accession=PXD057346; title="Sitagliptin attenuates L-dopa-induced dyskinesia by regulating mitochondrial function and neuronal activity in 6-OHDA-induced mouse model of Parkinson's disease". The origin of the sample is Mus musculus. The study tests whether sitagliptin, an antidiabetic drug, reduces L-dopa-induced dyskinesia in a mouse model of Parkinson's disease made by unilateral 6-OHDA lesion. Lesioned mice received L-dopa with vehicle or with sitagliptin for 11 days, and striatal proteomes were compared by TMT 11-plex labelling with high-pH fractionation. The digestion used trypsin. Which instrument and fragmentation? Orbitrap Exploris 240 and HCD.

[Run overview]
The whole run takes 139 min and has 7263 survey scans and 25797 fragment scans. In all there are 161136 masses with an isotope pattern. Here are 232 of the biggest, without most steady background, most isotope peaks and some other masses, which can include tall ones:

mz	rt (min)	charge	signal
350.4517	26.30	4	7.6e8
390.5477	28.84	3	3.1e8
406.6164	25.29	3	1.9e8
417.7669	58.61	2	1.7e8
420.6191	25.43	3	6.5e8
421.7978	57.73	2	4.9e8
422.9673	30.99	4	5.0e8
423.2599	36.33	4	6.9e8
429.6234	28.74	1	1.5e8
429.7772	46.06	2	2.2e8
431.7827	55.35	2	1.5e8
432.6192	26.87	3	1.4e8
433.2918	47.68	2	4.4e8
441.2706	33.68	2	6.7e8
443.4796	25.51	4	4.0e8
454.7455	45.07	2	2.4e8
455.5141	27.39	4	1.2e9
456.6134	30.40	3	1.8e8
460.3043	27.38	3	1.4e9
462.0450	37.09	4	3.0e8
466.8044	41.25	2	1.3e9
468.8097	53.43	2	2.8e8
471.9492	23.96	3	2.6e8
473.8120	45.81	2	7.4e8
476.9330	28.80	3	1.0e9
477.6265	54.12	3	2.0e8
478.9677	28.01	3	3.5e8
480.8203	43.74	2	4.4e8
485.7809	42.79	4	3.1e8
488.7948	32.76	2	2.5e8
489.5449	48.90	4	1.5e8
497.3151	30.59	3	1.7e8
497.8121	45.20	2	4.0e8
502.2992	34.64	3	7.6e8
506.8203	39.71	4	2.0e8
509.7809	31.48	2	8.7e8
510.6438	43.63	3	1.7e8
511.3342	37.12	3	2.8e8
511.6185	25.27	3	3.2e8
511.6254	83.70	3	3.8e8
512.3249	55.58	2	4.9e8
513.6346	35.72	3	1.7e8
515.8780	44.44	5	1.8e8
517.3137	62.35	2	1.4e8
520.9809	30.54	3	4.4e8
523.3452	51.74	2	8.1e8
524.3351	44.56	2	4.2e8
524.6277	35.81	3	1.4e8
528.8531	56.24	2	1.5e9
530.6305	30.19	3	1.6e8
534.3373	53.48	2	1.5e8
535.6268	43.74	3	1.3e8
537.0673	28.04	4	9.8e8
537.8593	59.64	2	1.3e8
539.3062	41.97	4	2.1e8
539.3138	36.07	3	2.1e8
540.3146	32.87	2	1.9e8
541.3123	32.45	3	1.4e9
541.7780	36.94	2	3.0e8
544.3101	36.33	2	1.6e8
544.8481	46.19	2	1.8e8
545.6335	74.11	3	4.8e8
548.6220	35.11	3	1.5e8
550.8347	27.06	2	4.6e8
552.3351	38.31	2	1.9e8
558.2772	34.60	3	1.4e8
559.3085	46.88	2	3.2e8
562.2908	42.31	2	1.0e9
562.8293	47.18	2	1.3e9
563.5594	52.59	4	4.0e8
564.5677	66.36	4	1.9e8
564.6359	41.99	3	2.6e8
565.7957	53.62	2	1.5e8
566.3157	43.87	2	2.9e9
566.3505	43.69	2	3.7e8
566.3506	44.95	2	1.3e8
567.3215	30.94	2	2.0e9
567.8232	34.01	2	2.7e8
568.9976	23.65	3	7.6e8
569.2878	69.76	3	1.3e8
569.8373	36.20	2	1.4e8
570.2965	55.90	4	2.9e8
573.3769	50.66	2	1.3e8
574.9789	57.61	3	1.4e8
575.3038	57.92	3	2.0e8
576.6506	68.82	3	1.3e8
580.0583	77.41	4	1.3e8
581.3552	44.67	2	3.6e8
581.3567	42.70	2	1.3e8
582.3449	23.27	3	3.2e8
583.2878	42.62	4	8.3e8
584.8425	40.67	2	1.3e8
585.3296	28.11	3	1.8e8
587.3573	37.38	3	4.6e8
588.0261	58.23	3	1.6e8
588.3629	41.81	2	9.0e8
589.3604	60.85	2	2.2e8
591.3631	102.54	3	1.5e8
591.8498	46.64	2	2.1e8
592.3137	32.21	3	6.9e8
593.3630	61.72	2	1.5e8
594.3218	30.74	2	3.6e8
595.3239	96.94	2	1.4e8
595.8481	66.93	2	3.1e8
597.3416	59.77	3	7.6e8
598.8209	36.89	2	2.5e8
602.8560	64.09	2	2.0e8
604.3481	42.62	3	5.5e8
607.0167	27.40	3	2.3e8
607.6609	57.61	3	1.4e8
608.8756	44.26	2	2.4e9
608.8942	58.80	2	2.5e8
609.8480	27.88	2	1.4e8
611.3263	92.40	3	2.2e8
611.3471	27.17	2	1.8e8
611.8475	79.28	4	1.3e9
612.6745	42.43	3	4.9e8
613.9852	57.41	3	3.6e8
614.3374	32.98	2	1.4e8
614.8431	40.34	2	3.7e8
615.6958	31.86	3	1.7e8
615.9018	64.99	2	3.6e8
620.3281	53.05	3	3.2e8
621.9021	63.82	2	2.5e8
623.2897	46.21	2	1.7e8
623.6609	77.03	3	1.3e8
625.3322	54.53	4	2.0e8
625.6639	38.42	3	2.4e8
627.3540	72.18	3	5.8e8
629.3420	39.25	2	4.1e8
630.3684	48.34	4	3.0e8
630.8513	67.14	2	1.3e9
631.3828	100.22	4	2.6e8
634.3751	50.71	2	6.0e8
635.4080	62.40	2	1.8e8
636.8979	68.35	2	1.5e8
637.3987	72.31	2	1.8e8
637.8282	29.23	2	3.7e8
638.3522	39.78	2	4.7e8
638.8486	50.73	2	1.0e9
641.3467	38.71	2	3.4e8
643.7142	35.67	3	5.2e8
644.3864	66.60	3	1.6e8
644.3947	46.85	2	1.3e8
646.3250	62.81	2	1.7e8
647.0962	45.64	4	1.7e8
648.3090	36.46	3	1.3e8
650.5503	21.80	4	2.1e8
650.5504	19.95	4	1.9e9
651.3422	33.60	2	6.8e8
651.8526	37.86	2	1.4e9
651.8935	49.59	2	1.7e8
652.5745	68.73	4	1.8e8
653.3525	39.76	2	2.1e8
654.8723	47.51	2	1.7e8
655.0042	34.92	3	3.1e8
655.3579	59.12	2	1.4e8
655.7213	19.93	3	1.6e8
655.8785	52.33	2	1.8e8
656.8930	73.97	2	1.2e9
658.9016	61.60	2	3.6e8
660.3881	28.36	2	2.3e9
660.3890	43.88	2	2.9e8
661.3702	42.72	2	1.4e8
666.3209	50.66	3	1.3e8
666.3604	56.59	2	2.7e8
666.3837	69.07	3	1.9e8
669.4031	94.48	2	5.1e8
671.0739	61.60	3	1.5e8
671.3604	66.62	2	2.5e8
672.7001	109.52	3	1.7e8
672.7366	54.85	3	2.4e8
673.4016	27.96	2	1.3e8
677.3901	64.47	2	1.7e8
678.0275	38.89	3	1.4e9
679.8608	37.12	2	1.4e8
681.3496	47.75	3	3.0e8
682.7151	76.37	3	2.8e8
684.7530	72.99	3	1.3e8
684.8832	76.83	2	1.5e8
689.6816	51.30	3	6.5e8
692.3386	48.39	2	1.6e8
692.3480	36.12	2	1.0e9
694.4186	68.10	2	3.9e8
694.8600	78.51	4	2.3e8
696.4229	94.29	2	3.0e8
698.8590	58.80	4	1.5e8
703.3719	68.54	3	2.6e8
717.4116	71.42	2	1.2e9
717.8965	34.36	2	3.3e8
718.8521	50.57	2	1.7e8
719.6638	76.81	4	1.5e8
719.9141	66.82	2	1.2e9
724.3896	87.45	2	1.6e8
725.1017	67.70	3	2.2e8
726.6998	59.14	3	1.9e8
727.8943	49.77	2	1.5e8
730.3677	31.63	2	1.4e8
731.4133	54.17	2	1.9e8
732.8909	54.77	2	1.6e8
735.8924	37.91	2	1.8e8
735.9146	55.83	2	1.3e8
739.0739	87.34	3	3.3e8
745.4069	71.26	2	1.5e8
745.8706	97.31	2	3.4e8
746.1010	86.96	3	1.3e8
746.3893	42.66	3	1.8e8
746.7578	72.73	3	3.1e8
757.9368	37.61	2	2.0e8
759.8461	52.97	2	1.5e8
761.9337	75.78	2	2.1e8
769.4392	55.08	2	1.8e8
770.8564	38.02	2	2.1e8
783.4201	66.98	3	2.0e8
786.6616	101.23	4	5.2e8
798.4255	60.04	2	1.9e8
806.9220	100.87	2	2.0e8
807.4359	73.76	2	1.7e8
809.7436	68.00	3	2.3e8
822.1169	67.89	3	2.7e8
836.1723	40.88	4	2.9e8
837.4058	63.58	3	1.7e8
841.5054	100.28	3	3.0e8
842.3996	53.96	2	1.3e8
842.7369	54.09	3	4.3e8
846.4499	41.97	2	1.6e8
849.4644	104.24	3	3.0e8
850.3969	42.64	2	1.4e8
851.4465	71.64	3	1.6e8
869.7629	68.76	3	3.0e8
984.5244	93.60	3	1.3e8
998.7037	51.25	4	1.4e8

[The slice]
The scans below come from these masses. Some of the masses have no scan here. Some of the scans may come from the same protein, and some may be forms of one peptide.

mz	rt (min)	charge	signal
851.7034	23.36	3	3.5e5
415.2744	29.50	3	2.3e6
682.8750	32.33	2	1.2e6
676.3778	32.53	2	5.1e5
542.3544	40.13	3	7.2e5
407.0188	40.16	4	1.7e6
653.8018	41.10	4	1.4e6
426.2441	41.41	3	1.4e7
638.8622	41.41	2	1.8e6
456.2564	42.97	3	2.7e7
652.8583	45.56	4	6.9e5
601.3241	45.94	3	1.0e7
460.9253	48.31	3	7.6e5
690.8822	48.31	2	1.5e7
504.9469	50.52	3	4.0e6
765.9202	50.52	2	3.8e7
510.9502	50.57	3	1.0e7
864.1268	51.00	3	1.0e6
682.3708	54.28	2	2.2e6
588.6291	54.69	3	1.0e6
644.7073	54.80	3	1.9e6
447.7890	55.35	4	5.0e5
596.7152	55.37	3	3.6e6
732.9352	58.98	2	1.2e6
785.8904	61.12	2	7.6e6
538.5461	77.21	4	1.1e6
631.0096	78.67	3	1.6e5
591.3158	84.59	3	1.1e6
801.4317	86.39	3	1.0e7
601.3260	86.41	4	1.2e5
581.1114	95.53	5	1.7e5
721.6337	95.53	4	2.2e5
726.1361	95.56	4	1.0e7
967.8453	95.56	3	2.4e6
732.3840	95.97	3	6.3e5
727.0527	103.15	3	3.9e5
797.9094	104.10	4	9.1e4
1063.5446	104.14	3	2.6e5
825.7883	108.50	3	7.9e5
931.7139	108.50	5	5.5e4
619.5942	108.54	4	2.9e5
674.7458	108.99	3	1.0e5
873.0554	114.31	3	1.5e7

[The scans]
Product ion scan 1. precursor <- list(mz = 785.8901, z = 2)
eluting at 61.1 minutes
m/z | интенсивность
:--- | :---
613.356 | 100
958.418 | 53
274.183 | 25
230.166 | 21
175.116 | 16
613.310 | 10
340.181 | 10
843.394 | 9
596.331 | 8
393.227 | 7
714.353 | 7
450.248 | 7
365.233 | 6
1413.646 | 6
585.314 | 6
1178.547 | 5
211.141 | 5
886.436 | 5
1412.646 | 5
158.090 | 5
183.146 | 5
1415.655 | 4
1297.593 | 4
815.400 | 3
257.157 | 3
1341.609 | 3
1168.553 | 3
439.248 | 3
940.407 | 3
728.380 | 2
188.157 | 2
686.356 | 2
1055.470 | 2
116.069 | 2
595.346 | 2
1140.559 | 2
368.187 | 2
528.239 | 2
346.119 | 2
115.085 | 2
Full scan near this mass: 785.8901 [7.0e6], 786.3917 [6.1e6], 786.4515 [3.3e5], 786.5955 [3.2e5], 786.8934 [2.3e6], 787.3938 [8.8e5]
Peptide matches:
1. (tmt)-YGYTEDPLEVR: confident, 99%
Source protein: Zinc finger protein 638 (Znf638, Q61464)
Identified fragments:
158.09: y1-NH3
175.12: y1
183.15: internal PL-CO
211.14: internal PL
230.17: cleaved tag
257.16: y2-NH3
274.18: y2
340.18: internal PLE
346.12: internal TED
365.23: a1
393.23: b1
439.25: internal PLEV
450.25: b2
585.31: a3
595.35: y5-H2O
596.33: y5-NH3
613.31: b3
613.36: y5
686.36: a4
714.35: b4
728.38: y6
815.40: a5
843.39: b5
940.41: b6-H2O
958.42: b6
1055.47: b7
1140.56: a8
1168.55: b8
1178.55: y10
1297.59: b9

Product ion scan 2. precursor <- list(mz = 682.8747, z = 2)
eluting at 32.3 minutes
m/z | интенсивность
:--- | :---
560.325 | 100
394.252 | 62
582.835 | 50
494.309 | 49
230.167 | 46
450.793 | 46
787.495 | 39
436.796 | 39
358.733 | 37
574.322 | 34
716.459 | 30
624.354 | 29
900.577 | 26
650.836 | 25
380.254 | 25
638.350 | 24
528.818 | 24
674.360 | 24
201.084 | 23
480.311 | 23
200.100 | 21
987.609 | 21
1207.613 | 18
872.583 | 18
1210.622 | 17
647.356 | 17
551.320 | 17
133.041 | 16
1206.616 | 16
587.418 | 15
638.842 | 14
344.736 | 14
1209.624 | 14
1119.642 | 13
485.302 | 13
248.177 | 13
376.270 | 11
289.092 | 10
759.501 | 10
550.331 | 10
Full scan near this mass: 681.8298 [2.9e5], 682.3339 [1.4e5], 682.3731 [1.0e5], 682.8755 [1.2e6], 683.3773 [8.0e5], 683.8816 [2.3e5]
Peptide matches:
1. (tmt)-K(tmt)EALSC(cam)QA: confident, 99%
Source protein: Inactive hydroxysteroid dehydrogenase-like protein 1 (Hsdl1, Q8BTX9)
Identified fragments:
133.04: Imm-C(cam)
200.10: y2-H2O
201.08: y2-NH3
230.17: cleaved tag
450.79: b4++
485.30: b5-H2O++
494.31: b5++
574.32: b6++
587.42: b1
638.35: b7++
674.36: parent-NH3++
716.46: b2
759.50: a3
787.50: b3
872.58: a4
900.58: b4
987.61: b5

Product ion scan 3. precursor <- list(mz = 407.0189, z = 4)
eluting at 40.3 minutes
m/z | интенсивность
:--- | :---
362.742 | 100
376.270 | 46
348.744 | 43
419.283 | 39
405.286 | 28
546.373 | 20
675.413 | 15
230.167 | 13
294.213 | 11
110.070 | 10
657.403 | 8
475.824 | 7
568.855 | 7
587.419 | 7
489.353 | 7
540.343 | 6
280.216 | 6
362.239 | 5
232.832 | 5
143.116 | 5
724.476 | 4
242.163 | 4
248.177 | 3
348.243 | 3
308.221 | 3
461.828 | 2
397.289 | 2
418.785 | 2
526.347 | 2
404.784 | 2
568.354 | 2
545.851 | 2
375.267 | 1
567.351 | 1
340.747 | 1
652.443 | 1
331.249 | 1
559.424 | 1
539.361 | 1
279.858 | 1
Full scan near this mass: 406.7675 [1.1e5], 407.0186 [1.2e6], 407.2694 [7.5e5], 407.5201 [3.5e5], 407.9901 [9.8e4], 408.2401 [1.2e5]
Peptide matches:
1. (tmt)-K(tmt)HIIEGLK(tmt): confident, 99%
Source protein: Voltage-gated potassium channel subunit beta-1 (Kcnab1, P63143) (or a close relative)
Identified fragments:
110.07: Imm-H
230.17: cleaved tag
242.16: b2+++
279.86: b3+++
294.21: b1++
362.74: b2++
376.27: y1
419.28: b3++
475.82: b4++
489.35: y2
540.34: b5++
546.37: y3
559.42: a1
568.86: b6++
587.42: b1
657.40: y4-H2O
675.41: y4
724.48: b2

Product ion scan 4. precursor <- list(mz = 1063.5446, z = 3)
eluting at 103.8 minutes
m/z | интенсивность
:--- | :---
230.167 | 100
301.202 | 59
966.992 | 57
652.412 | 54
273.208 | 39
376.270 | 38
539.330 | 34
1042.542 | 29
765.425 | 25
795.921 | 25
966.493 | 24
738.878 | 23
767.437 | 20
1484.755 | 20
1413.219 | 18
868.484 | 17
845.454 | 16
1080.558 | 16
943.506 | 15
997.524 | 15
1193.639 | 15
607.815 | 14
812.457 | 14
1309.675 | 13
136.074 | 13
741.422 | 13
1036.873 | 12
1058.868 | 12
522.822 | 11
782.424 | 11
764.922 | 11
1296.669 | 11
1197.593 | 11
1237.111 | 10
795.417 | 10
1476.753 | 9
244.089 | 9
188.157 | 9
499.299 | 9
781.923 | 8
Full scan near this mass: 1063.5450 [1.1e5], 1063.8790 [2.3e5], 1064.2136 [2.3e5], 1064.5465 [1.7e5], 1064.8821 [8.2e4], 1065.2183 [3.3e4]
Peptide matches:
1. (tmt)-APTLEAMRDVYIVQDLM(ox)ETDLYK(tmt): confident, 99%
Source protein: Mitogen-activated protein kinase 3 (Mapk3, Q63844)
Identified fragments:
136.07: Imm-Y
230.17: cleaved tag
244.09: internal QD
273.21: a1
301.20: b1
376.27: y1
499.30: b3
539.33: y2
607.82: b9++
652.41: y3
738.88: b11++
741.42: b5
767.44: y4
795.42: b12++
812.46: b6
868.48: y5
966.49: b15++
997.52: y6
1080.56: y7-CH4SO
1193.64: y8-CH4SO
1197.59: b9-NH3
1296.67: b10-NH3
1476.75: b11

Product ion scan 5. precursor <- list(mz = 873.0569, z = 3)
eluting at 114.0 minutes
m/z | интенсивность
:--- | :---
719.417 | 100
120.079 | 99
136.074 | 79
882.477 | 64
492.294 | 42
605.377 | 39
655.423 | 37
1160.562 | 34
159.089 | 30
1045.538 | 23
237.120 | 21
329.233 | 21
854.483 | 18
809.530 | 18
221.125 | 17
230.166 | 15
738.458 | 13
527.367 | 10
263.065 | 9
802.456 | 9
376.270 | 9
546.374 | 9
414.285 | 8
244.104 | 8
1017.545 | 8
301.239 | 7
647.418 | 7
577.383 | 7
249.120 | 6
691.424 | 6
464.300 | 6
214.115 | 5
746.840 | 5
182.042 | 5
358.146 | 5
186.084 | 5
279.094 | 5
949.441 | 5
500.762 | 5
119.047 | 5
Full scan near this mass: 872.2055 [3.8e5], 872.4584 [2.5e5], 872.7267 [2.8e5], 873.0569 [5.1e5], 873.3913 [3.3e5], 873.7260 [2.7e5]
Peptide matches:
1. (tmt)-VYINYYDM(ox)NAANVGWN(deam)GSTFA at M+1: likely, 80%
Source protein: Macrophage migration inhibitory factor (Mif, P34884), if the peptide is right
Identified fragments:
120.08: Imm-F
136.07: Imm-Y
159.09: Imm-W
186.08: internal NA
214.12: internal NV
221.13: internal TF-CO
230.17: cleaved tag
237.12: y2
244.10: internal GW
249.12: internal TF
263.07: internal DM(ox)
279.09: internal YD
301.24: a1
329.23: b1
464.30: a2
492.29: b2
577.38: a3
605.38: b3
691.42: a4
719.42: b4
854.48: a5
882.48: b5
1017.55: a6
1045.54: b6
1160.56: b7

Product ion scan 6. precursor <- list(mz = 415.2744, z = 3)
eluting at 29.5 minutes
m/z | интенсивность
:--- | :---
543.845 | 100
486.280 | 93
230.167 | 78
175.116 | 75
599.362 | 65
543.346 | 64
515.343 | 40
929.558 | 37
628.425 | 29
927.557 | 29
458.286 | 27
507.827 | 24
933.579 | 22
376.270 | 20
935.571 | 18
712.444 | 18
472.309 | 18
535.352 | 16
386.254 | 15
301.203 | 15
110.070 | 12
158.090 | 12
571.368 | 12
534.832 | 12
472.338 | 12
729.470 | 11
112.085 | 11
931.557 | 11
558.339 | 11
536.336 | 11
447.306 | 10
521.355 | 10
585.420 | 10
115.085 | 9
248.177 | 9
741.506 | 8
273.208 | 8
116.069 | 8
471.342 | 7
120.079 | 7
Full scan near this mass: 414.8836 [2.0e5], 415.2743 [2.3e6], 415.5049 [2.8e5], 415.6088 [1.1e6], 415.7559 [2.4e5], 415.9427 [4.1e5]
Peptide matches:
1. (tmt)-ANALIK(tmt)R: probable, 95%
Source protein: Mitochondrial import receptor subunit TOM70 (Tomm70, Q9CZW5)
Identified fragments:
112.09: Imm-R-NH3
158.09: y1-NH3
175.12: y1
230.17: cleaved tag
273.21: a1
301.20: b1
458.29: a3
471.34: internal IK(tmt)
472.31: y6++
486.28: b3
515.34: y2-NH3
535.35: b6++
571.37: a4
599.36: b4
628.43: y3-NH3
712.44: b5
741.51: y4-NH3

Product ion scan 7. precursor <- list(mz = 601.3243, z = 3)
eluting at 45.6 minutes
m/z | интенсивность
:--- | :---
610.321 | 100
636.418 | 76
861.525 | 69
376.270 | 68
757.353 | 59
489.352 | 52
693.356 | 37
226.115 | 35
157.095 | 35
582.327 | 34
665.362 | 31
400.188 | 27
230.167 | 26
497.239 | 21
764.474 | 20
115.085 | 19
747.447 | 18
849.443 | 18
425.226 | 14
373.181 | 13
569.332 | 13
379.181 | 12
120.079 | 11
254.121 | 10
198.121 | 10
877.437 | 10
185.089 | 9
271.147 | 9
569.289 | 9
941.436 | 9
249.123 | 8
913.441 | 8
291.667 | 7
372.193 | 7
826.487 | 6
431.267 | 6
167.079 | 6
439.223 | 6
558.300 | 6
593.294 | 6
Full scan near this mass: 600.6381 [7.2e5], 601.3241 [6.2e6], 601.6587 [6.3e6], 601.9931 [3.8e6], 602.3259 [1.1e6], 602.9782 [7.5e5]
Peptide matches:
1. NREPLM(ox)PSPQFIK(tmt): confident, 99%
Source protein: Mitochondrial import receptor subunit TOM70 (Tomm70, Q9CZW5)
Identified fragments:
120.08: Imm-F
157.10: internal PS-CO
167.08: internal PS-H2O
185.09: internal PS
198.12: internal PQ-CO
226.12: internal PQ
230.17: cleaved tag
249.12: b4++
254.12: b2-NH3
271.15: b2
372.19: a3
373.18: internal PQF
376.27: y1
379.18: b6++
400.19: b3
431.27: y5++
489.35: y2
497.24: b4
582.33: a5
593.29: b5-NH3
610.32: b5
636.42: y3
693.36: b6-CH4SO
747.45: y4-NH3
757.35: b6
764.47: y4
861.53: y5
877.44: b8-CH4SO
913.44: a8
941.44: b8

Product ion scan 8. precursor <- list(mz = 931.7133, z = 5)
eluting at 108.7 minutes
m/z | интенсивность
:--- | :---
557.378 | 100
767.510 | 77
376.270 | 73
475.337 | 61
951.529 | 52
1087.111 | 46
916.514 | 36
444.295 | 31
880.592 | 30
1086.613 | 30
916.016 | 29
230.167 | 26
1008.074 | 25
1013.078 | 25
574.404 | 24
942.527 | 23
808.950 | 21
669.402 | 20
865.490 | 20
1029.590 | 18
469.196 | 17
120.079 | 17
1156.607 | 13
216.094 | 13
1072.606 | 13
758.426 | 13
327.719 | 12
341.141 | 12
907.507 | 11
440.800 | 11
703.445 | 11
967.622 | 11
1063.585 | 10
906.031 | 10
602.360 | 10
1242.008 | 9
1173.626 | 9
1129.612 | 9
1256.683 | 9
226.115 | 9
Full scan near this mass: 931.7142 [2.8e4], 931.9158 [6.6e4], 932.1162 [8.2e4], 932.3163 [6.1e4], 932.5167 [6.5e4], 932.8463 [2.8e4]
Peptide matches:
1. (tmt)-TIIPLISQC(cam)TPK(tmt)VDFPQDQLATLTGRIQEAGTEVVK(tmt): confident, 99%
Source protein: Malate dehydrogenase, mitochondrial (Mdh2, P08249)
Identified fragments:
120.08: Imm-F
216.09: internal SQ
226.12: internal PQ
230.17: cleaved tag
341.14: internal PQD
376.27: y1
444.30: b2
469.20: internal PQDQ
475.34: y2
557.38: b3
574.40: y3
669.40: internal PK(tmt)VD
703.45: y4
758.43: y12++
767.51: b5
808.95: y13++
865.49: y14++
880.59: b6
906.03: b12++
907.51: y15-NH3++
916.02: y15++
916.51: y15++ iso1
942.53: y16-H2O++
951.53: y16++
967.62: b7
1008.07: y17++
1013.08: b14++
1063.59: y18-NH3++
1086.61: b15++
1087.11: b15++ iso1
1129.61: y19++
1256.68: b18++

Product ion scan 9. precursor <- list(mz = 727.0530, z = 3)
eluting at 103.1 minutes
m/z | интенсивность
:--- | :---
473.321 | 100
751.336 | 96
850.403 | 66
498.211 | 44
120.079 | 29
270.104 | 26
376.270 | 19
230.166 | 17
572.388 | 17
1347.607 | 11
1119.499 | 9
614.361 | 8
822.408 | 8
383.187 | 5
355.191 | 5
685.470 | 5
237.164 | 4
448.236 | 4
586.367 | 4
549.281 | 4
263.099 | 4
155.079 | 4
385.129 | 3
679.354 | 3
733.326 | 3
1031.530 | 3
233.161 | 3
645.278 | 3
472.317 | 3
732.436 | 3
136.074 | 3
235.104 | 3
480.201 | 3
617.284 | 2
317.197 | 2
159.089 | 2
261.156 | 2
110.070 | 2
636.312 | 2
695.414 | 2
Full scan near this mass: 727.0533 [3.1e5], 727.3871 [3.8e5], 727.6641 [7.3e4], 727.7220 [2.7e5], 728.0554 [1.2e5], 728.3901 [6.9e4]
Peptide matches:
1. (tmt)-SMTSDVPGDLDFLVPK(tmt): confident, 99%
Source protein: Zinc finger protein 638 (Znf638, Q61464)
Identified fragments:
120.08: Imm-F
155.08: internal PG
230.17: cleaved tag
233.16: internal FL-CO
235.10: internal DF-CO
237.16: y2++
261.16: internal FL
263.10: internal DF
270.10: internal PGD
317.20: b1
376.27: y1
383.19: internal PGDL
448.24: b2
473.32: y2
498.21: internal PGDLD
549.28: b3
572.39: y3
636.31: b4
645.28: internal PGDLDF
685.47: y4
733.33: b5-H2O
751.34: b5
822.41: a6
850.40: b6
1119.50: b9
1347.61: b11

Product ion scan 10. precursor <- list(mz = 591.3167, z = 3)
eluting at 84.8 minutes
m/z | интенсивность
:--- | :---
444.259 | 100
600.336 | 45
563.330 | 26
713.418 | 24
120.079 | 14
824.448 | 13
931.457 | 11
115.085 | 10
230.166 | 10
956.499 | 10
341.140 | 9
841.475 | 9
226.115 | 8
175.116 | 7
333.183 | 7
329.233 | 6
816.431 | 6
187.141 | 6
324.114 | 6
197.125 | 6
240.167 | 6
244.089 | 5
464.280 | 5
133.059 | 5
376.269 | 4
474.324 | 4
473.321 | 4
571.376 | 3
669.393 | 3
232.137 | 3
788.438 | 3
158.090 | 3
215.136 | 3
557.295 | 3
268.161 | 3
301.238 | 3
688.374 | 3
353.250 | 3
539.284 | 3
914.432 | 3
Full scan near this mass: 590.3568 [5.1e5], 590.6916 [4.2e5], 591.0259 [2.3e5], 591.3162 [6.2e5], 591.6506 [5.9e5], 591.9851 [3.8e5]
Peptide matches:
1. (tmt)-VDFPQDQLAT(-h2o)LTGR: probable, 85%
Source protein: Malate dehydrogenase, mitochondrial (Mdh2, P08249)
Identified fragments:
120.08: Imm-F
158.09: y1-NH3
175.12: y1
187.14: internal LT-CO
197.13: internal T(-h2o)L
215.14: internal LT
226.12: internal PQ
230.17: cleaved tag
232.14: y2
244.09: internal QD
268.16: internal LAT(-h2o)
301.24: a1
329.23: b1
333.18: y3
341.14: internal PQD
444.26: b2
563.33: a3
600.34: y6
688.37: b4
713.42: y7
788.44: a5
816.43: b5
824.45: y8-NH3
841.48: y8
914.43: b6-NH3
931.46: b6
956.50: y9

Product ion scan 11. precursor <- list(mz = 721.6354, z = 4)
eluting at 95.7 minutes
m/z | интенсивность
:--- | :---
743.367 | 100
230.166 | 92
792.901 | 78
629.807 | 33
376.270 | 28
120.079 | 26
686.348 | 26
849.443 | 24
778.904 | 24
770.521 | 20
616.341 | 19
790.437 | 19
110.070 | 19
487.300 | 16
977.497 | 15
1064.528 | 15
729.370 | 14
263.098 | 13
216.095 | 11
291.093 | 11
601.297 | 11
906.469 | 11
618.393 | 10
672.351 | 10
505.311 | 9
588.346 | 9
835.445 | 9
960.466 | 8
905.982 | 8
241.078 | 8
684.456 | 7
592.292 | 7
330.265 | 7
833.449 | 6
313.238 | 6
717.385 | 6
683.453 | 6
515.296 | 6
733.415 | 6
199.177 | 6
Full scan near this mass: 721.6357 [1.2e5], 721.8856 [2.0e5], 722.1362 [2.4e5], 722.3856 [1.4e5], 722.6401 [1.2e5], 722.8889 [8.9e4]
Peptide matches:
1. (tmt)-AYAEELASHGLNVILISQEE(-h2o)EK(tmt): possible, 40%
2. (tmt)-AYAEELASHGLNVILIS(-h2o)QEEEK(tmt): unlikely, 25%
3. (tmt)-AYAEELASHGLNVILISQEEE(-h2o)K(tmt): unlikely, 20%
4. (tmt)-AYAEELASHGLNVILISQE(-h2o)EEK(tmt): unlikely, 5%
These differ only in where the modification sits.
Source protein: Inactive hydroxysteroid dehydrogenase-like protein 1 (Hsdl1, Q8BTX9)
Identified fragments under the best match:
110.07: Imm-H
216.10: internal SQ
230.17: cleaved tag
241.08: internal EE(-h2o)
376.27: y1
487.30: y2-H2O
505.31: y2
592.29: b9-H2O++
601.30: b9++
616.34: y3
629.81: b10++
686.35: b11++
743.37: b12++
792.90: b13++
833.45: y13-NH3++
849.44: b14++
905.98: b15++
906.47: b6
960.47: y6
977.50: b7
1064.53: b8

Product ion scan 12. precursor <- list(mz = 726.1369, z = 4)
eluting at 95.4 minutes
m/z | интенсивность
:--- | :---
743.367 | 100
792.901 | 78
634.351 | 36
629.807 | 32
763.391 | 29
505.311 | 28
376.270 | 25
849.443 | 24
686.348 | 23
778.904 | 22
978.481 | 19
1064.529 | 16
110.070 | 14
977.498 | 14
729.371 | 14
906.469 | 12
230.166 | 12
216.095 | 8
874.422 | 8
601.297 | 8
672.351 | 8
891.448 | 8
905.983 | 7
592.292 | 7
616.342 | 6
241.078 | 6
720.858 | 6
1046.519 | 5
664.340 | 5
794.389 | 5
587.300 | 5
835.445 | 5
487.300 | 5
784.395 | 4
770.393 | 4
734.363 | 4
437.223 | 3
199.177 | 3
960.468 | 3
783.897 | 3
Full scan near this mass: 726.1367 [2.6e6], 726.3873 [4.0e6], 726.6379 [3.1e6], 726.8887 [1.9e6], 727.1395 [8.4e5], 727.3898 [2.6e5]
Peptide matches:
1. (tmt)-AYAEELASHGLNVILISQEEEK(tmt): confident, 99%
Source protein: Inactive hydroxysteroid dehydrogenase-like protein 1 (Hsdl1, Q8BTX9)
Identified fragments:
110.07: Imm-H
216.10: internal SQ
230.17: cleaved tag
376.27: y1
437.22: y5-H2O++
487.30: y2-H2O
505.31: y2
592.29: b9-H2O++
601.30: b9++
616.34: y3-H2O
629.81: b10++
634.35: y3
664.34: b4
686.35: b11++
734.36: b12-H2O++
743.37: b12++
763.39: y4
783.90: b13-H2O++
784.40: b13-NH3++
792.90: b13++
849.44: b14++
874.42: y5-NH3
891.45: y5
905.98: b15++
906.47: b6
960.47: y6-H2O
977.50: b7
978.48: y6
1046.52: b8-H2O
1064.53: b8

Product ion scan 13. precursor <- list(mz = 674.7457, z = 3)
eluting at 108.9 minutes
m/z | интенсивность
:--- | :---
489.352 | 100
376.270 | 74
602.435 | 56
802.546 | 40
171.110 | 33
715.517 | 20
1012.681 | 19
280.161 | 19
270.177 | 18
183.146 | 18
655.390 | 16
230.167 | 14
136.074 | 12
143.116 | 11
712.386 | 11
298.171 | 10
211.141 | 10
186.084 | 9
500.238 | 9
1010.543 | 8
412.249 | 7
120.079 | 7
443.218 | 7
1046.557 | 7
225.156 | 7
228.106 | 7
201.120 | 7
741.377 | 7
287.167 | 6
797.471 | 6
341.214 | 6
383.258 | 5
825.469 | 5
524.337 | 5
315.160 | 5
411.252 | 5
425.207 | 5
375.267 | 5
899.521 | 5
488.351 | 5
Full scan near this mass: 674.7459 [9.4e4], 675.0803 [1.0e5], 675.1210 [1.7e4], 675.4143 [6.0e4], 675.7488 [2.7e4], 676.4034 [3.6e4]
Peptide matches:
1. VAVLGASGGIGQPLSLLLK(tmt): confident, 99%
Source protein: Malate dehydrogenase, mitochondrial (Mdh2, P08249)
Identified fragments:
143.12: a2
171.11: b2
183.15: internal PL-CO
186.08: internal GQ
201.12: internal LS
211.14: internal PL
230.17: cleaved tag
270.18: b3
280.16: internal PLS-H2O
298.17: internal PLS
315.16: internal SGGI
341.21: internal AVLG
376.27: y1
383.26: b4
411.25: internal PLSL
489.35: y2
524.34: internal PLSLL
602.44: y3
712.39: b9
715.52: y4
797.47: a10
802.55: y5
825.47: b10
1010.54: b12
1012.68: y7

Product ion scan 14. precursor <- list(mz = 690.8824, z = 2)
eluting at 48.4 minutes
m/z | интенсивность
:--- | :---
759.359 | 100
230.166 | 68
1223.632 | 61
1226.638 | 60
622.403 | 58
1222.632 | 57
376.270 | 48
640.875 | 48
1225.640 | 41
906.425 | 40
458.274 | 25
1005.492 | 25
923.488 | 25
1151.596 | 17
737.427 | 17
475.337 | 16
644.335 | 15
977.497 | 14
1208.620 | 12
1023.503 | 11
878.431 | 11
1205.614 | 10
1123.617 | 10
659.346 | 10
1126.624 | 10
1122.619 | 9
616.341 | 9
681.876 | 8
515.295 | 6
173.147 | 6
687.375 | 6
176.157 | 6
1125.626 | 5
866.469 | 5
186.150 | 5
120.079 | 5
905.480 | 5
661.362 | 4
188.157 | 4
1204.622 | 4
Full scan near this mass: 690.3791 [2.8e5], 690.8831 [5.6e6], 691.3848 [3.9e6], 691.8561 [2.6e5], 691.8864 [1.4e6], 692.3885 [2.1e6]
Peptide matches:
1. (tmt)-K(succ)GEDFVK(tmt): probable, 90%
Source protein: Malate dehydrogenase, mitochondrial (Mdh2, P08249)
Identified fragments:
120.08: Imm-F
230.17: cleaved tag
376.27: y1
458.27: b1
475.34: y2
515.30: b2
616.34: a3
622.40: y3
644.34: b3
681.88: parent-H2O++
737.43: y4
759.36: b4
866.47: y5
878.43: a5
905.48: y6-H2O
906.43: b5
923.49: y6
977.50: a6
1005.49: b6

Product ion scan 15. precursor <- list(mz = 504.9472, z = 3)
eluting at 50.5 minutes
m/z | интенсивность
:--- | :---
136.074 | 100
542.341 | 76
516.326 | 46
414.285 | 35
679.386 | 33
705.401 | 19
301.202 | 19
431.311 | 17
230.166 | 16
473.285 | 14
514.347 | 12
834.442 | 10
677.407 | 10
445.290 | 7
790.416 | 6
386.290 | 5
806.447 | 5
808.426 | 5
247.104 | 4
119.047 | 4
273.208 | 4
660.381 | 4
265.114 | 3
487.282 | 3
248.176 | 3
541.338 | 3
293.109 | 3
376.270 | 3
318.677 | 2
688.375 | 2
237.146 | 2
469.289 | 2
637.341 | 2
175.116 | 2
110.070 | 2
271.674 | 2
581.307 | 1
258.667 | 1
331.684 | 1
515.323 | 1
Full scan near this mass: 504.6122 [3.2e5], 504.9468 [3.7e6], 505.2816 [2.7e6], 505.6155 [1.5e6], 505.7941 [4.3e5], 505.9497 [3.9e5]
Peptide matches:
1. (tmt)-ALQYEYAS(-h2o)K(tmt): probable, 90%
Source protein: Inactive hydroxysteroid dehydrogenase-like protein 1 (Hsdl1, Q8BTX9)
Identified fragments:
136.07: Imm-Y
230.17: cleaved tag
258.67: y3++
265.11: internal YE-CO
273.21: a1
293.11: internal YE
301.20: b1
331.68: y4-NH3++
376.27: y1
386.29: a2
414.29: b2
445.29: y2
514.35: a3
516.33: y3
542.34: b3
677.41: a4
679.39: y4
688.38: b4-NH3
705.40: b4
790.42: y5-H2O
806.45: a5
808.43: y5
834.44: b5

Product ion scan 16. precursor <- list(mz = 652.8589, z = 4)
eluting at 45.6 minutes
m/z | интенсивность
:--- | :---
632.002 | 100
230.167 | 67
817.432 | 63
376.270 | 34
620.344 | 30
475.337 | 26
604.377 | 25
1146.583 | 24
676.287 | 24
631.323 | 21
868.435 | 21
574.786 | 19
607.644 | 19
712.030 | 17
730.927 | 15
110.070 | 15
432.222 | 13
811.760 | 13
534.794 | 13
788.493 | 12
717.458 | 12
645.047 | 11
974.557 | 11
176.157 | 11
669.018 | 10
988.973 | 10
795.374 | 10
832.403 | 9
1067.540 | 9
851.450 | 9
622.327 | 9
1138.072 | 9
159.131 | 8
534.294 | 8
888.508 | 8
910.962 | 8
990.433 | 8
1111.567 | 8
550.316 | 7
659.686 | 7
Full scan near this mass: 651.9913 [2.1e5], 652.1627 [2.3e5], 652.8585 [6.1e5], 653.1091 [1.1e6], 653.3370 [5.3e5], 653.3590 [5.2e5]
Peptide matches:
1. (tmt)-SDEDK(tmt)DK(tmt)EGEALEVK(tmt): confident, 99%
Source protein: Mitochondrial import receptor subunit TOM70 (Tomm70, Q9CZW5)
Identified fragments:
230.17: cleaved tag
376.27: y1
432.22: b2
475.34: y2
574.79: b6++
604.38: y3
607.64: b10+++
631.32: b11+++
645.05: y11+++
669.02: b12+++
676.29: b4
712.03: b13+++
717.46: y4
730.93: y9++
788.49: y5
910.96: b10++
974.56: y7
1067.54: b13++

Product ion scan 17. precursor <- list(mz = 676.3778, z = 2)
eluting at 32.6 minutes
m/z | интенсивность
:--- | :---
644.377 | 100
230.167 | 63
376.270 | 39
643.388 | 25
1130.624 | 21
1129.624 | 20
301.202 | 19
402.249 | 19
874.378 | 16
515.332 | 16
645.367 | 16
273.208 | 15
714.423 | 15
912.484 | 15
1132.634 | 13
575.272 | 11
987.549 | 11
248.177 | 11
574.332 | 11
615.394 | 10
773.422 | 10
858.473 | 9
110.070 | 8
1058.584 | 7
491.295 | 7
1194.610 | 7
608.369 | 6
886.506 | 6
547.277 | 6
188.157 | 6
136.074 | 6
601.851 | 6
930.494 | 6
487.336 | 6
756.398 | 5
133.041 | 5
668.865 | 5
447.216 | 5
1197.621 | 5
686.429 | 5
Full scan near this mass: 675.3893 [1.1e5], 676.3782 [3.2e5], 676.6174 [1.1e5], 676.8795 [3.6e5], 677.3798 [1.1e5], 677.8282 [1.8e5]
Peptide matches:
1. (tmt)-ATLQAM(ox)DK(tmt): confident, 99%
Source protein: Kynurenine--oxoglutarate transaminase 1 (Kyat1, Q8BTY1)
Identified fragments:
230.17: cleaved tag
273.21: a1
301.20: b1
376.27: y1
402.25: b2
487.34: a3
491.30: y2
515.33: b3
574.33: y3-CH4SO
615.39: a4
643.39: b4
644.38: parent-CH4SO++
645.37: y4-CH4SO
686.43: a5
714.42: b5
773.42: y5-CH4SO
886.51: y6-CH4SO
912.48: b7-CH4SO
987.55: y7-CH4SO

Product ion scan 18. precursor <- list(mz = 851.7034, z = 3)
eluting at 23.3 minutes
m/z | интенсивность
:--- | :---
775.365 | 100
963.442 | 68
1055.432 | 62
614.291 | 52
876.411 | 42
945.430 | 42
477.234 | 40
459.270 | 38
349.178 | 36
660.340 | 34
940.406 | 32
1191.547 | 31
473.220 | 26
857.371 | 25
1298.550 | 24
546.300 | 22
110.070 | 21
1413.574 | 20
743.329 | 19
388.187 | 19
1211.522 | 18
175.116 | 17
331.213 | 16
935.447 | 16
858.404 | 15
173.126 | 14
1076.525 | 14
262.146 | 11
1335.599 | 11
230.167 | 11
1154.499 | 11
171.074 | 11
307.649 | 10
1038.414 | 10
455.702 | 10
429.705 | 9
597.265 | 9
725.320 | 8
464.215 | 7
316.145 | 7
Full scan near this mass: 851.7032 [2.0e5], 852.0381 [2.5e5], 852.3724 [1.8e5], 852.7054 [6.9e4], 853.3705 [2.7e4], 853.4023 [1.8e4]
Peptide matches:
1. (tmt)-TQSNDTSLDSGVDM(ox)NEHQSSR: confident, 99%
Source protein: Protein FAM171B (Fam171b, Q14CH0)
Identified fragments:
110.07: Imm-H
175.12: y1
230.17: cleaved tag
262.15: y2
307.65: y5++
316.15: internal SLD
331.21: b1
349.18: y3
459.27: b2
477.23: y4
546.30: b3
597.27: y5-NH3
614.29: y5
660.34: b4
725.32: y6-H2O
743.33: y6
775.37: b5
857.37: y7
858.40: b6-H2O
876.41: b6
935.45: a7
940.41: y8-CH4SO
945.43: b7-H2O
963.44: b7
1055.43: y9-CH4SO
1076.53: b8
1154.50: y10-CH4SO
1191.55: b9
1211.52: y11-CH4SO
1298.55: y12-CH4SO
1335.60: b11
1413.57: y13-CH4SO

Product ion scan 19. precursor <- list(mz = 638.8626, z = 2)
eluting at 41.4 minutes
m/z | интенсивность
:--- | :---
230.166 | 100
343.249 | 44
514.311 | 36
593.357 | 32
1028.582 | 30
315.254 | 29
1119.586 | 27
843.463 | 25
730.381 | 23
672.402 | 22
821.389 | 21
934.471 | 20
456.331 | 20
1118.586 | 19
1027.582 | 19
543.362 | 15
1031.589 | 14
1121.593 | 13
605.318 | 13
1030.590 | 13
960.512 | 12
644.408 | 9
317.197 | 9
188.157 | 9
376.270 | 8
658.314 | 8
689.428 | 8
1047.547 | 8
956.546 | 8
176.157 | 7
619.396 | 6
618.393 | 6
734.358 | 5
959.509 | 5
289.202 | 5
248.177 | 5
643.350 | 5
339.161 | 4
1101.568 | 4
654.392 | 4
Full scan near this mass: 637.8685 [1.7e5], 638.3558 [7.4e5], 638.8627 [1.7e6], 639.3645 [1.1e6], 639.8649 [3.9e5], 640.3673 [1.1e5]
Peptide matches:
1. (tmt)-IISEC(cam)S(-h2o)K(tmt): probable, 85%
Source protein: Mitochondrial import receptor subunit TOM70 (Tomm70, Q9CZW5) (or a close relative)
Identified fragments:
230.17: cleaved tag
315.25: a1
343.25: b1
376.27: y1
456.33: b2
543.36: b3
605.32: y3
644.41: a4
654.39: b4-H2O
672.40: b4
734.36: y4
821.39: y5
934.47: y6

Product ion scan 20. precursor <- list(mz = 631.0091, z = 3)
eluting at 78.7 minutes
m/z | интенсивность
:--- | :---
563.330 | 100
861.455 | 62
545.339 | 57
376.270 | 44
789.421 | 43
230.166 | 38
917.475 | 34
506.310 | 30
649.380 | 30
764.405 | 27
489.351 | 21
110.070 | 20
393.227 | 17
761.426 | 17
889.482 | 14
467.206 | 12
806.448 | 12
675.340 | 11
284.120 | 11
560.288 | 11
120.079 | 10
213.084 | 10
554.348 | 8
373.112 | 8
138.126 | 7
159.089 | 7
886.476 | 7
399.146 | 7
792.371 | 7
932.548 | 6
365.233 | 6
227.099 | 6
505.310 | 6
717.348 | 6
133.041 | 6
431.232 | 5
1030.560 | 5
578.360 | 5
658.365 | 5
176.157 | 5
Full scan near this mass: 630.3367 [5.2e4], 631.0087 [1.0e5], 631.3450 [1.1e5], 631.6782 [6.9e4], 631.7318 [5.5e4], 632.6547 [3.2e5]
Peptide matches:
1. (tmt)-YLGPEQLPDC(cam)LK(tmt): confident, 99%
Source protein: Malate dehydrogenase, mitochondrial (Mdh2, P08249)
Identified fragments:
133.04: Imm-C(cam)
213.08: internal PD
227.10: internal PE
230.17: cleaved tag
284.12: internal GPE
365.23: a1
373.11: internal PDC(cam)
376.27: y1
393.23: b1
431.23: y5++
489.35: y2
506.31: b2
563.33: b3
649.38: y3
761.43: a5
764.41: y4
789.42: b5
861.46: y5
889.48: a6
917.48: b6
1030.56: b7

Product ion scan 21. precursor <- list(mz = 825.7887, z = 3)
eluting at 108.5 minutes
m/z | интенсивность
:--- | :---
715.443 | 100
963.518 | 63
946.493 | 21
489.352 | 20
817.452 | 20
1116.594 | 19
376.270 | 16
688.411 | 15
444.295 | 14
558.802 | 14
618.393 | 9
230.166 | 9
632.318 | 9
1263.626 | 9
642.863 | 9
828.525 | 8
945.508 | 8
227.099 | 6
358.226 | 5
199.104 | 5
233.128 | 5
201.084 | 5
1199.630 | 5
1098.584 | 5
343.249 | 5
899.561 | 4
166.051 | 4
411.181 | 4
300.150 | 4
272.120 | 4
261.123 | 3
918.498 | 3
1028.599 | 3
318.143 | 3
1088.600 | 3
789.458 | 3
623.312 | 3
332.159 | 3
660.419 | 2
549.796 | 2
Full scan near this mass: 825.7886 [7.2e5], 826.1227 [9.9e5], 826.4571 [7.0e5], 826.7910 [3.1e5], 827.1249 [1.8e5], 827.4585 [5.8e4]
Peptide matches:
1. (tmt)-ITPFEEK(ac)M(ox)IAEAIPELK(tmt): probable, 90%
Source protein: Malate dehydrogenase, mitochondrial (Mdh2, P08249)
Identified fragments:
199.10: internal TP
201.08: internal AE
227.10: internal PE
230.17: cleaved tag
233.13: internal M(ox)I-CO
261.12: internal M(ox)I
272.12: internal AEA
300.15: internal EK(ac)
318.14: internal K(ac)M(ox)
332.16: internal M(ox)IA
343.25: b1
358.23: y4++
376.27: y1
444.30: b2
489.35: y2
549.80: b7-H2O++
558.80: b7++
618.39: y3
623.31: b8-H2O++
632.32: b8++
660.42: a4
688.41: b4
715.44: y4
789.46: a5
817.45: b5
828.53: y5
899.56: y6
918.50: a6
946.49: b6
1028.60: y7
1088.60: a7
1098.58: b7-H2O
1116.59: b7
1199.63: b8-CH4SO
1263.63: b8

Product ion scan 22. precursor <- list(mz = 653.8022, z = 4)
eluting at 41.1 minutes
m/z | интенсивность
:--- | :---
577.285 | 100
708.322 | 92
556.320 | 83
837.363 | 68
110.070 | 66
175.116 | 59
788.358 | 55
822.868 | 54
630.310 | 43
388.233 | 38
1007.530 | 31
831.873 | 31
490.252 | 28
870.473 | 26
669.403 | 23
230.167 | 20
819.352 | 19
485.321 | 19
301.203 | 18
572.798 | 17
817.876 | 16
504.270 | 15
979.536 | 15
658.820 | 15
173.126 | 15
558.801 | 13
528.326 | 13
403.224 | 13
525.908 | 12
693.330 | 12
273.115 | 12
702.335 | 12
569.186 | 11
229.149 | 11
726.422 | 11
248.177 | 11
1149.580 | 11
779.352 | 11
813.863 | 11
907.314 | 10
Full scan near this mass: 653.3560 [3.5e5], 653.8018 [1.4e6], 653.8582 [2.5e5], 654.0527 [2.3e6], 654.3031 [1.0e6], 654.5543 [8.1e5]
Peptide matches:
1. (tmt)-ASPALGSGHHDGSGDSLEMSSLDR: confident, 99%
Source protein: Mitochondrial import receptor subunit TOM70 (Tomm70, Q9CZW5)
Identified fragments:
110.07: Imm-H
175.12: y1
230.17: cleaved tag
273.12: y2-NH3
301.20: b1
388.23: b2
403.22: y3
490.25: y4
504.27: b9++
525.91: b15+++
528.33: a4
556.32: b4
572.80: b10++
577.29: y5
630.31: b11++
658.82: b12++
669.40: b5
693.33: b13-H2O++
702.34: b13++
708.32: y6
726.42: b6
779.35: b15-H2O++
788.36: b15++
819.35: y7-H2O
822.87: b16-H2O++
831.87: b16++
837.36: y7
870.47: b8
979.54: a9
1007.53: b9

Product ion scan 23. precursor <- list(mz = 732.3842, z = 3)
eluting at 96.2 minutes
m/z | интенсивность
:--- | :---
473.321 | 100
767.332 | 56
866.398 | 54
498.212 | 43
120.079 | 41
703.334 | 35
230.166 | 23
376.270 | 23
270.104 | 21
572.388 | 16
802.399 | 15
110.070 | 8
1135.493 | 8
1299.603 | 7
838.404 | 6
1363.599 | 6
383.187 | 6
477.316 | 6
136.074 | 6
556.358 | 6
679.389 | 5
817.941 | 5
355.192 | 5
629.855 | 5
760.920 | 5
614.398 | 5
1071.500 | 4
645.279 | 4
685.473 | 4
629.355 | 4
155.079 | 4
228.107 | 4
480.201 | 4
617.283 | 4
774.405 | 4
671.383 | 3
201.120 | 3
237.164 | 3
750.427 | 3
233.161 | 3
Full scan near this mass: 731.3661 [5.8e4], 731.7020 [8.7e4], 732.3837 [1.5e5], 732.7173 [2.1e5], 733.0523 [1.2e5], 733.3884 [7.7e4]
Relative to scan 9, the neutral mass is about 15.99 Da heavier. Shared peaks include scan 9's y1, y2, y2++, y3 and y4. Moved by the same mass: that scan's b5 to 767.33, b6 to 866.40, b9 to 1135.49, b11 to 1363.60.
Peptide matches:
1. (tmt)-SM(ox)TSDVPGDLDFLVPK(tmt): confident, 99%
Source protein: Zinc finger protein 638 (Znf638, Q61464)
Identified fragments:
120.08: Imm-F
155.08: internal PG
230.17: cleaved tag
237.16: y2++
270.10: internal PGD
376.27: y1
383.19: internal PGDL
473.32: y2
498.21: internal PGDLD
572.39: y3
645.28: internal PGDLDF
685.47: y4
703.33: b5-CH4SO
767.33: b5
802.40: b6-CH4SO
838.40: a6
866.40: b6
1071.50: b9-CH4SO
1135.49: b9
1299.60: b11-CH4SO
1363.60: b11

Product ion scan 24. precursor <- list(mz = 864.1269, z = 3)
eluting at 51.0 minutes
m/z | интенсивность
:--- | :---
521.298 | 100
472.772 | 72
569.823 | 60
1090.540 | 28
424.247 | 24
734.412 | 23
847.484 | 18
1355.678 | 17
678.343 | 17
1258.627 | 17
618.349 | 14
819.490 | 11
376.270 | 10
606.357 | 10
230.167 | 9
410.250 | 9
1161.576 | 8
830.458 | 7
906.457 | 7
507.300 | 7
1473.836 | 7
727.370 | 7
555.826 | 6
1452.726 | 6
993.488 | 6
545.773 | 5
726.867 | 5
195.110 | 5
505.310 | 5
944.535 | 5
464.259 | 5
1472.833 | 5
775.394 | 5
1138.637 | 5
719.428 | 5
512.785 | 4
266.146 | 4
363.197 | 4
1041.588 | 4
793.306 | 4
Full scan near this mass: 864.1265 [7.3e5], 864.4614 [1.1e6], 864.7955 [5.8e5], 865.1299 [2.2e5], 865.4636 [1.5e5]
Peptide matches:
1. (tmt)-SRVFQPPPPPPAPSGDGATEK(tmt): confident, 99%
Source protein: Neurabin-2 (Ppp1r9b, Q6R891)
Identified fragments:
195.11: internal PP
230.17: cleaved tag
266.15: internal PPA
363.20: internal PPPA
376.27: y1
424.25: b5++
464.26: b6-NH3++
472.77: b6++
505.31: y2
512.79: b7-NH3++
521.30: b7++
545.77: y9++
569.82: b8++
606.36: y3
618.35: b9++
678.34: y12++
719.43: b4
726.87: y13++
727.37: y13++ iso1
734.41: y5
775.39: y14++
819.49: a5
830.46: b5-NH3
847.48: b5
906.46: y7
944.54: b6
993.49: y8
1041.59: b7
1090.54: y9
1138.64: b8
1161.58: y10
1258.63: y11
1355.68: y12
1452.73: y13

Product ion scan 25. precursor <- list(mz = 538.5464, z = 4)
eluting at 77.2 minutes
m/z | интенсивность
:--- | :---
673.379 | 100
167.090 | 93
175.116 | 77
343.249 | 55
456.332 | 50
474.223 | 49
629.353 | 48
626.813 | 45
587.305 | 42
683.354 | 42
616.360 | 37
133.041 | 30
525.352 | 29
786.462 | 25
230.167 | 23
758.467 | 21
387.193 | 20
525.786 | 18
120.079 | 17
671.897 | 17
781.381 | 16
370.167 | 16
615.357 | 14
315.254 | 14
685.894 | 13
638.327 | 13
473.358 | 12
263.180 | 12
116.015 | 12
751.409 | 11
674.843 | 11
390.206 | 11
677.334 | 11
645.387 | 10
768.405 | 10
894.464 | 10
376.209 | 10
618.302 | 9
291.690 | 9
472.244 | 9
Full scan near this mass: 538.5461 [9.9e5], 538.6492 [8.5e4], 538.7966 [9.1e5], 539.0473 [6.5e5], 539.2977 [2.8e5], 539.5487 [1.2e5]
Peptide matches:
1. (tmt)-LLC(cam)GLLSDRLH(cam)ISPDR: probable, 90%
Source protein: Macrophage migration inhibitory factor (Mif, P34884)
Identified fragments:
133.04: Imm-C(cam)
175.12: y1
230.17: cleaved tag
315.25: a1
343.25: b1
370.17: y3-NH3
387.19: y3
456.33: b2
472.24: internal LSDR
474.22: y4
525.79: y8++
587.31: y5
616.36: b3
618.30: y10-NH3++
626.81: y10++
629.35: b9++
645.39: a4
673.38: b4
674.84: y11-NH3++
683.35: y11++
685.89: b10++
758.47: a5
768.41: y13++
781.38: y6
786.46: b5
894.46: y7

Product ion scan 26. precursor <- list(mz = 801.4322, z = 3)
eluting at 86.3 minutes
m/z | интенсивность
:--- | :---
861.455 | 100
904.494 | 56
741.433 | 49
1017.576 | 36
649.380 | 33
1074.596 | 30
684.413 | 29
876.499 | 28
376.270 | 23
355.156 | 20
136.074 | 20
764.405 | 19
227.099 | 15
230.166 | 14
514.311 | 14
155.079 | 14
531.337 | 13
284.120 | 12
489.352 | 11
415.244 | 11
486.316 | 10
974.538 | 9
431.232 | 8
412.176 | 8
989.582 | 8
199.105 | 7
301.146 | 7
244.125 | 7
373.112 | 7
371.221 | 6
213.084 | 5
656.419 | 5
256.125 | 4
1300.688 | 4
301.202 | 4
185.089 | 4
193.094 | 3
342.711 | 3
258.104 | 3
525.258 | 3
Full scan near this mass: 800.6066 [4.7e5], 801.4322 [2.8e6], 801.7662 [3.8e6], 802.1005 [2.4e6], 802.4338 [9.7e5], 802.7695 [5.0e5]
Relative to scan 20, this peptide measures about 511.27 Da heavier. Recurring here: scan 20's y1, y2, y3, y4, y5 and y5++. Moved by the same mass: scan 20's b1 to 904.49 (b6 here), b2 to 1017.58 (b7 here), b3 to 1074.60 (b8 here), b5 to 1300.69 (b10 here).
Peptide matches:
1. (tmt)-ANVK(ac)GYLGPEQLPDC(cam)LK(tmt): probable, 90%
Source protein: Malate dehydrogenase, mitochondrial (Mdh2, P08249)
Identified fragments:
136.07: Imm-Y
155.08: internal GP
185.09: internal PD-CO
199.11: internal PE-CO
213.08: internal PD
227.10: internal PE
230.17: cleaved tag
258.10: internal EQ
284.12: internal GPE
301.20: b1
342.71: b4++
355.16: internal PEQ
371.22: b5++
373.11: internal PDC(cam)
376.27: y1
412.18: internal GPEQ
415.24: b2
431.23: y5++
486.32: a3
489.35: y2
514.31: b3
649.38: y3
656.42: a4
684.41: b4
741.43: b5
764.41: y4
861.46: y5
876.50: a6
904.49: b6
974.54: y6
989.58: a7
1017.58: b7
1074.60: b8
1300.69: b10

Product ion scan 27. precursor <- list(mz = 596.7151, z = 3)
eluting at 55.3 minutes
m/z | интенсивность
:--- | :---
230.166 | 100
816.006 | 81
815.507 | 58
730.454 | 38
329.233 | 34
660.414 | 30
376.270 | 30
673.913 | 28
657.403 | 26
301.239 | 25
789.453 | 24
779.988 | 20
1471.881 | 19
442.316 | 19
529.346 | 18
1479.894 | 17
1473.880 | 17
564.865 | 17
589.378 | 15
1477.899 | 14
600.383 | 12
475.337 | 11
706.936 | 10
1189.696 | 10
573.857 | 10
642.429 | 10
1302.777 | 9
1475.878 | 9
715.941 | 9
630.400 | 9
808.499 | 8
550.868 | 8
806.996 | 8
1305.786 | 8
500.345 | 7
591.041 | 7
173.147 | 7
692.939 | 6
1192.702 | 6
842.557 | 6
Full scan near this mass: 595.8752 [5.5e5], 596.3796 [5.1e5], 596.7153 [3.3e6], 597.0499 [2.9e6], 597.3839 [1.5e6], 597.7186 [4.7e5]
Peptide matches:
1. (tmt)-VISLK(tmt)EANVK(tmt): confident, 99%
Source protein: Mitochondrial import receptor subunit TOM70 (Tomm70, Q9CZW5)
Identified fragments:
230.17: cleaved tag
301.24: a1
329.23: b1
376.27: y1
442.32: b2
475.34: y2
500.35: b5++
529.35: b3
564.87: b6++
573.86: y6++
589.38: y3
591.04: parent-NH3+++
600.38: b7++
630.40: y7++
642.43: b4
657.40: b8++
660.41: y4
673.91: y8++
706.94: b9++
730.45: y9++
789.45: y5

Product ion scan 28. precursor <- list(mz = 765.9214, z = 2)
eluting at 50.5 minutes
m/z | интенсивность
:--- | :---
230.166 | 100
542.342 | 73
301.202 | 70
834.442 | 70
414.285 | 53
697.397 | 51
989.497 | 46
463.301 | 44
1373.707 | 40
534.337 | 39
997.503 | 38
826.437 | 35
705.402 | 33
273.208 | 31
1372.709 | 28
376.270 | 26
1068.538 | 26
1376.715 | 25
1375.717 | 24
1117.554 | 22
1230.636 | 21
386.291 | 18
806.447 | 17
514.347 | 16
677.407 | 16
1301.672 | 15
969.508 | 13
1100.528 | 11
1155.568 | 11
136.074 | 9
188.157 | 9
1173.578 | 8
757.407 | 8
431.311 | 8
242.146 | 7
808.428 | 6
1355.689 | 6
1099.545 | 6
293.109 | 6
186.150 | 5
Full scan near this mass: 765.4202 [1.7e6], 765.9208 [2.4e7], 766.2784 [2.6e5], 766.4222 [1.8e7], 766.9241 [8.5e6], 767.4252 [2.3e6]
Relative to scan 15, the neutral mass is about 18.01 Da heavier. The peaks in common include that scan's b1, b2, b3, b4, b5 and y1. Shifted by that mass: that scan's y2 to 463.30, y3 to 534.34, y4 to 697.40, y5 to 826.44.
Peptide matches:
1. (tmt)-ALQYEYASK(tmt): confident, 99%
Source protein: Inactive hydroxysteroid dehydrogenase-like protein 1 (Hsdl1, Q8BTX9)
Identified fragments:
136.07: Imm-Y
230.17: cleaved tag
242.15: internal LQ
273.21: a1
293.11: internal YE
301.20: b1
376.27: y1
386.29: a2
414.29: b2
463.30: y2
514.35: a3
534.34: y3
542.34: b3
677.41: a4
697.40: y4
705.40: b4
757.41: parent-NH3++
806.45: a5
808.43: y5-H2O
826.44: y5
834.44: b5
969.51: a6
989.50: y6
997.50: b6
1068.54: b7
1099.55: y7-H2O
1100.53: y7-NH3
1117.55: y7
1155.57: b8
1230.64: y8

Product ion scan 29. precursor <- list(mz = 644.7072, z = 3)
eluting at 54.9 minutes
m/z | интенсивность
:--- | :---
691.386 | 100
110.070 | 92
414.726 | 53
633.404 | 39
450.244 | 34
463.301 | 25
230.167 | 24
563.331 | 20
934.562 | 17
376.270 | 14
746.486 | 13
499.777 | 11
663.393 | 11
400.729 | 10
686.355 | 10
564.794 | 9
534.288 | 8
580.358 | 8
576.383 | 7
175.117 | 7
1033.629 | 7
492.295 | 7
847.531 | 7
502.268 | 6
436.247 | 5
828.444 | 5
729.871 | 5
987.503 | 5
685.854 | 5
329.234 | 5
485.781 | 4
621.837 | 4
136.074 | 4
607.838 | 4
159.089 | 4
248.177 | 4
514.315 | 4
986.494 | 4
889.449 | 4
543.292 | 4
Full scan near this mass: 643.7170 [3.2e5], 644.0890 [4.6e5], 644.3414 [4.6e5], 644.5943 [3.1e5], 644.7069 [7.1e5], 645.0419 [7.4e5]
Peptide matches:
1. (tmt)-VYAQHAVSTLGISK(tmt): confident, 99%
Source protein: Inactive hydroxysteroid dehydrogenase-like protein 1 (Hsdl1, Q8BTX9)
Identified fragments:
110.07: Imm-H
136.07: Imm-Y
230.17: cleaved tag
329.23: b1
376.27: y1
414.73: b5++
450.24: b6++
463.30: y2
492.30: b2
499.78: b7++
534.29: b8-H2O++
543.29: b8++
563.33: b3
576.38: y3
633.40: y4
663.39: a4
691.39: b4
746.49: y5
828.44: b5
847.53: y6
934.56: y7
1033.63: y8

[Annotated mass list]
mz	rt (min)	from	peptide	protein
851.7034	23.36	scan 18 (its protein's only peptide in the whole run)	(tmt)-TQSNDTSLDSGVDM(ox)NEHQSSR	Fam171b (rests on one peptide)
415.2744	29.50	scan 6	(tmt)-ANALIK(tmt)R	Tomm70
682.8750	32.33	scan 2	(tmt)-K(tmt)EALSC(cam)QA	Hsdl1
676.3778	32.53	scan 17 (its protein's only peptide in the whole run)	(tmt)-ATLQAM(ox)DK(tmt)	Kyat1 (rests on one peptide)
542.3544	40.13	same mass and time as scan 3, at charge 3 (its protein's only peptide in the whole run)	(tmt)-K(tmt)HIIEGLK(tmt)	Kcnab1 (or a close relative) (rests on one peptide)
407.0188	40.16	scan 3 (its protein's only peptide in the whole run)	(tmt)-K(tmt)HIIEGLK(tmt)	Kcnab1 (or a close relative) (rests on one peptide)
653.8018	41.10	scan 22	(tmt)-ASPALGSGHHDGSGDSLEMSSLDR	Tomm70
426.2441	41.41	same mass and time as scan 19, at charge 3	(tmt)-IISEC(cam)S(-h2o)K(tmt)	Tomm70 (or a close relative)
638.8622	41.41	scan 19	(tmt)-IISEC(cam)S(-h2o)K(tmt)	Tomm70 (or a close relative)
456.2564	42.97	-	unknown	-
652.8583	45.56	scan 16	(tmt)-SDEDK(tmt)DK(tmt)EGEALEVK(tmt)	Tomm70
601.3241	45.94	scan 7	NREPLM(ox)PSPQFIK(tmt)	Tomm70
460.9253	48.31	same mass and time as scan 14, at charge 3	(tmt)-K(succ)GEDFVK(tmt)	Mdh2
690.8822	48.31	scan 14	(tmt)-K(succ)GEDFVK(tmt)	Mdh2
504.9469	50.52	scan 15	(tmt)-ALQYEYAS(-h2o)K(tmt)	Hsdl1
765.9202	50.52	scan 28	(tmt)-ALQYEYASK(tmt)	Hsdl1
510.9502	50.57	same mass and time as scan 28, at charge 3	(tmt)-ALQYEYASK(tmt)	Hsdl1
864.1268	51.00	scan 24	(tmt)-SRVFQPPPPPPAPSGDGATEK(tmt)	Ppp1r9b
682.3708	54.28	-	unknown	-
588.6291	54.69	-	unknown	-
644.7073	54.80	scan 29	(tmt)-VYAQHAVSTLGISK(tmt)	Hsdl1
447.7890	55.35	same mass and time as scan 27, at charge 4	(tmt)-VISLK(tmt)EANVK(tmt)	Tomm70
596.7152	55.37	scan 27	(tmt)-VISLK(tmt)EANVK(tmt)	Tomm70
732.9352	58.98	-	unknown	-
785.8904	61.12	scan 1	(tmt)-YGYTEDPLEVR	Znf638
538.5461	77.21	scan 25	(tmt)-LLC(cam)GLLSDRLH(cam)ISPDR	Mif
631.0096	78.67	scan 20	(tmt)-YLGPEQLPDC(cam)LK(tmt)	Mdh2
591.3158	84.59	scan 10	(tmt)-VDFPQDQLAT(-h2o)LTGR	Mdh2
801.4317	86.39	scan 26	(tmt)-ANVK(ac)GYLGPEQLPDC(cam)LK(tmt)	Mdh2
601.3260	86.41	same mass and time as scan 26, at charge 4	(tmt)-ANVK(ac)GYLGPEQLPDC(cam)LK(tmt)	Mdh2
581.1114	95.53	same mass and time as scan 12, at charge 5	(tmt)-AYAEELASHGLNVILISQEEEK(tmt)	Hsdl1
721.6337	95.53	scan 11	(tmt)-AYAEELASHGLNVILISQEE(-h2o)EK(tmt) (site uncertain)	Hsdl1
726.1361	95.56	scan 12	(tmt)-AYAEELASHGLNVILISQEEEK(tmt)	Hsdl1
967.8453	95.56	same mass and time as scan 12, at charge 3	(tmt)-AYAEELASHGLNVILISQEEEK(tmt)	Hsdl1
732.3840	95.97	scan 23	(tmt)-SM(ox)TSDVPGDLDFLVPK(tmt)	Znf638
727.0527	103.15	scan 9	(tmt)-SMTSDVPGDLDFLVPK(tmt)	Znf638
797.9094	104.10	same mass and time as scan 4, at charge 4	(tmt)-APTLEAMRDVYIVQDLM(ox)ETDLYK(tmt)	Mapk3
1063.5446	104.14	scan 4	(tmt)-APTLEAMRDVYIVQDLM(ox)ETDLYK(tmt)	Mapk3
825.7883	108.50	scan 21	(tmt)-ITPFEEK(ac)M(ox)IAEAIPELK(tmt)	Mdh2
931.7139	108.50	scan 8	(tmt)-TIIPLISQC(cam)TPK(tmt)VDFPQDQLATLTGRIQEAGTEVVK(tmt)	Mdh2
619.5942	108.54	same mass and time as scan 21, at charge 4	(tmt)-ITPFEEK(ac)M(ox)IAEAIPELK(tmt)	Mdh2
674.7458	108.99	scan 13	VAVLGASGGIGQPLSLLLK(tmt)	Mdh2
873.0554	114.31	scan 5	(tmt)-VYINYYDM(ox)NAANVGWN(deam)GSTFA at M+1 (uncertain)	Mif, if the peptide is right

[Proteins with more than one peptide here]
- Scans 1, 9 and 23: 2 peptides of Zinc finger protein 638 (Znf638, Q61464). These scans cover residues 217-227 and 1892-1907 of its 1960 residues.
- Scans 2, 11, 12, 15, 28 and 29: 4 peptides of Inactive hydroxysteroid dehydrogenase-like protein 1 (Hsdl1, Q8BTX9). These scans cover residues 82-103, 231-239, 274-287 and 323-330 of its 330 residues.
- Scans 6, 7, 16, 19, 22 and 27: 6 peptides of Mitochondrial import receptor subunit TOM70 (Tomm70, Q9CZW5). These scans cover residues 93-116, 249-261, 282-296, 316-322, 358-367 and 370-376 of its 611 residues. 1 of the peptides could also come from a close relative.
- Scans 8, 10, 13, 14, 20, 21 and 26: 7 peptides of Malate dehydrogenase, mitochondrial (Mdh2, P08249). These scans cover residues 27-45, 75-91, 204-239, 308-324 and 329-335 of its 338 residues.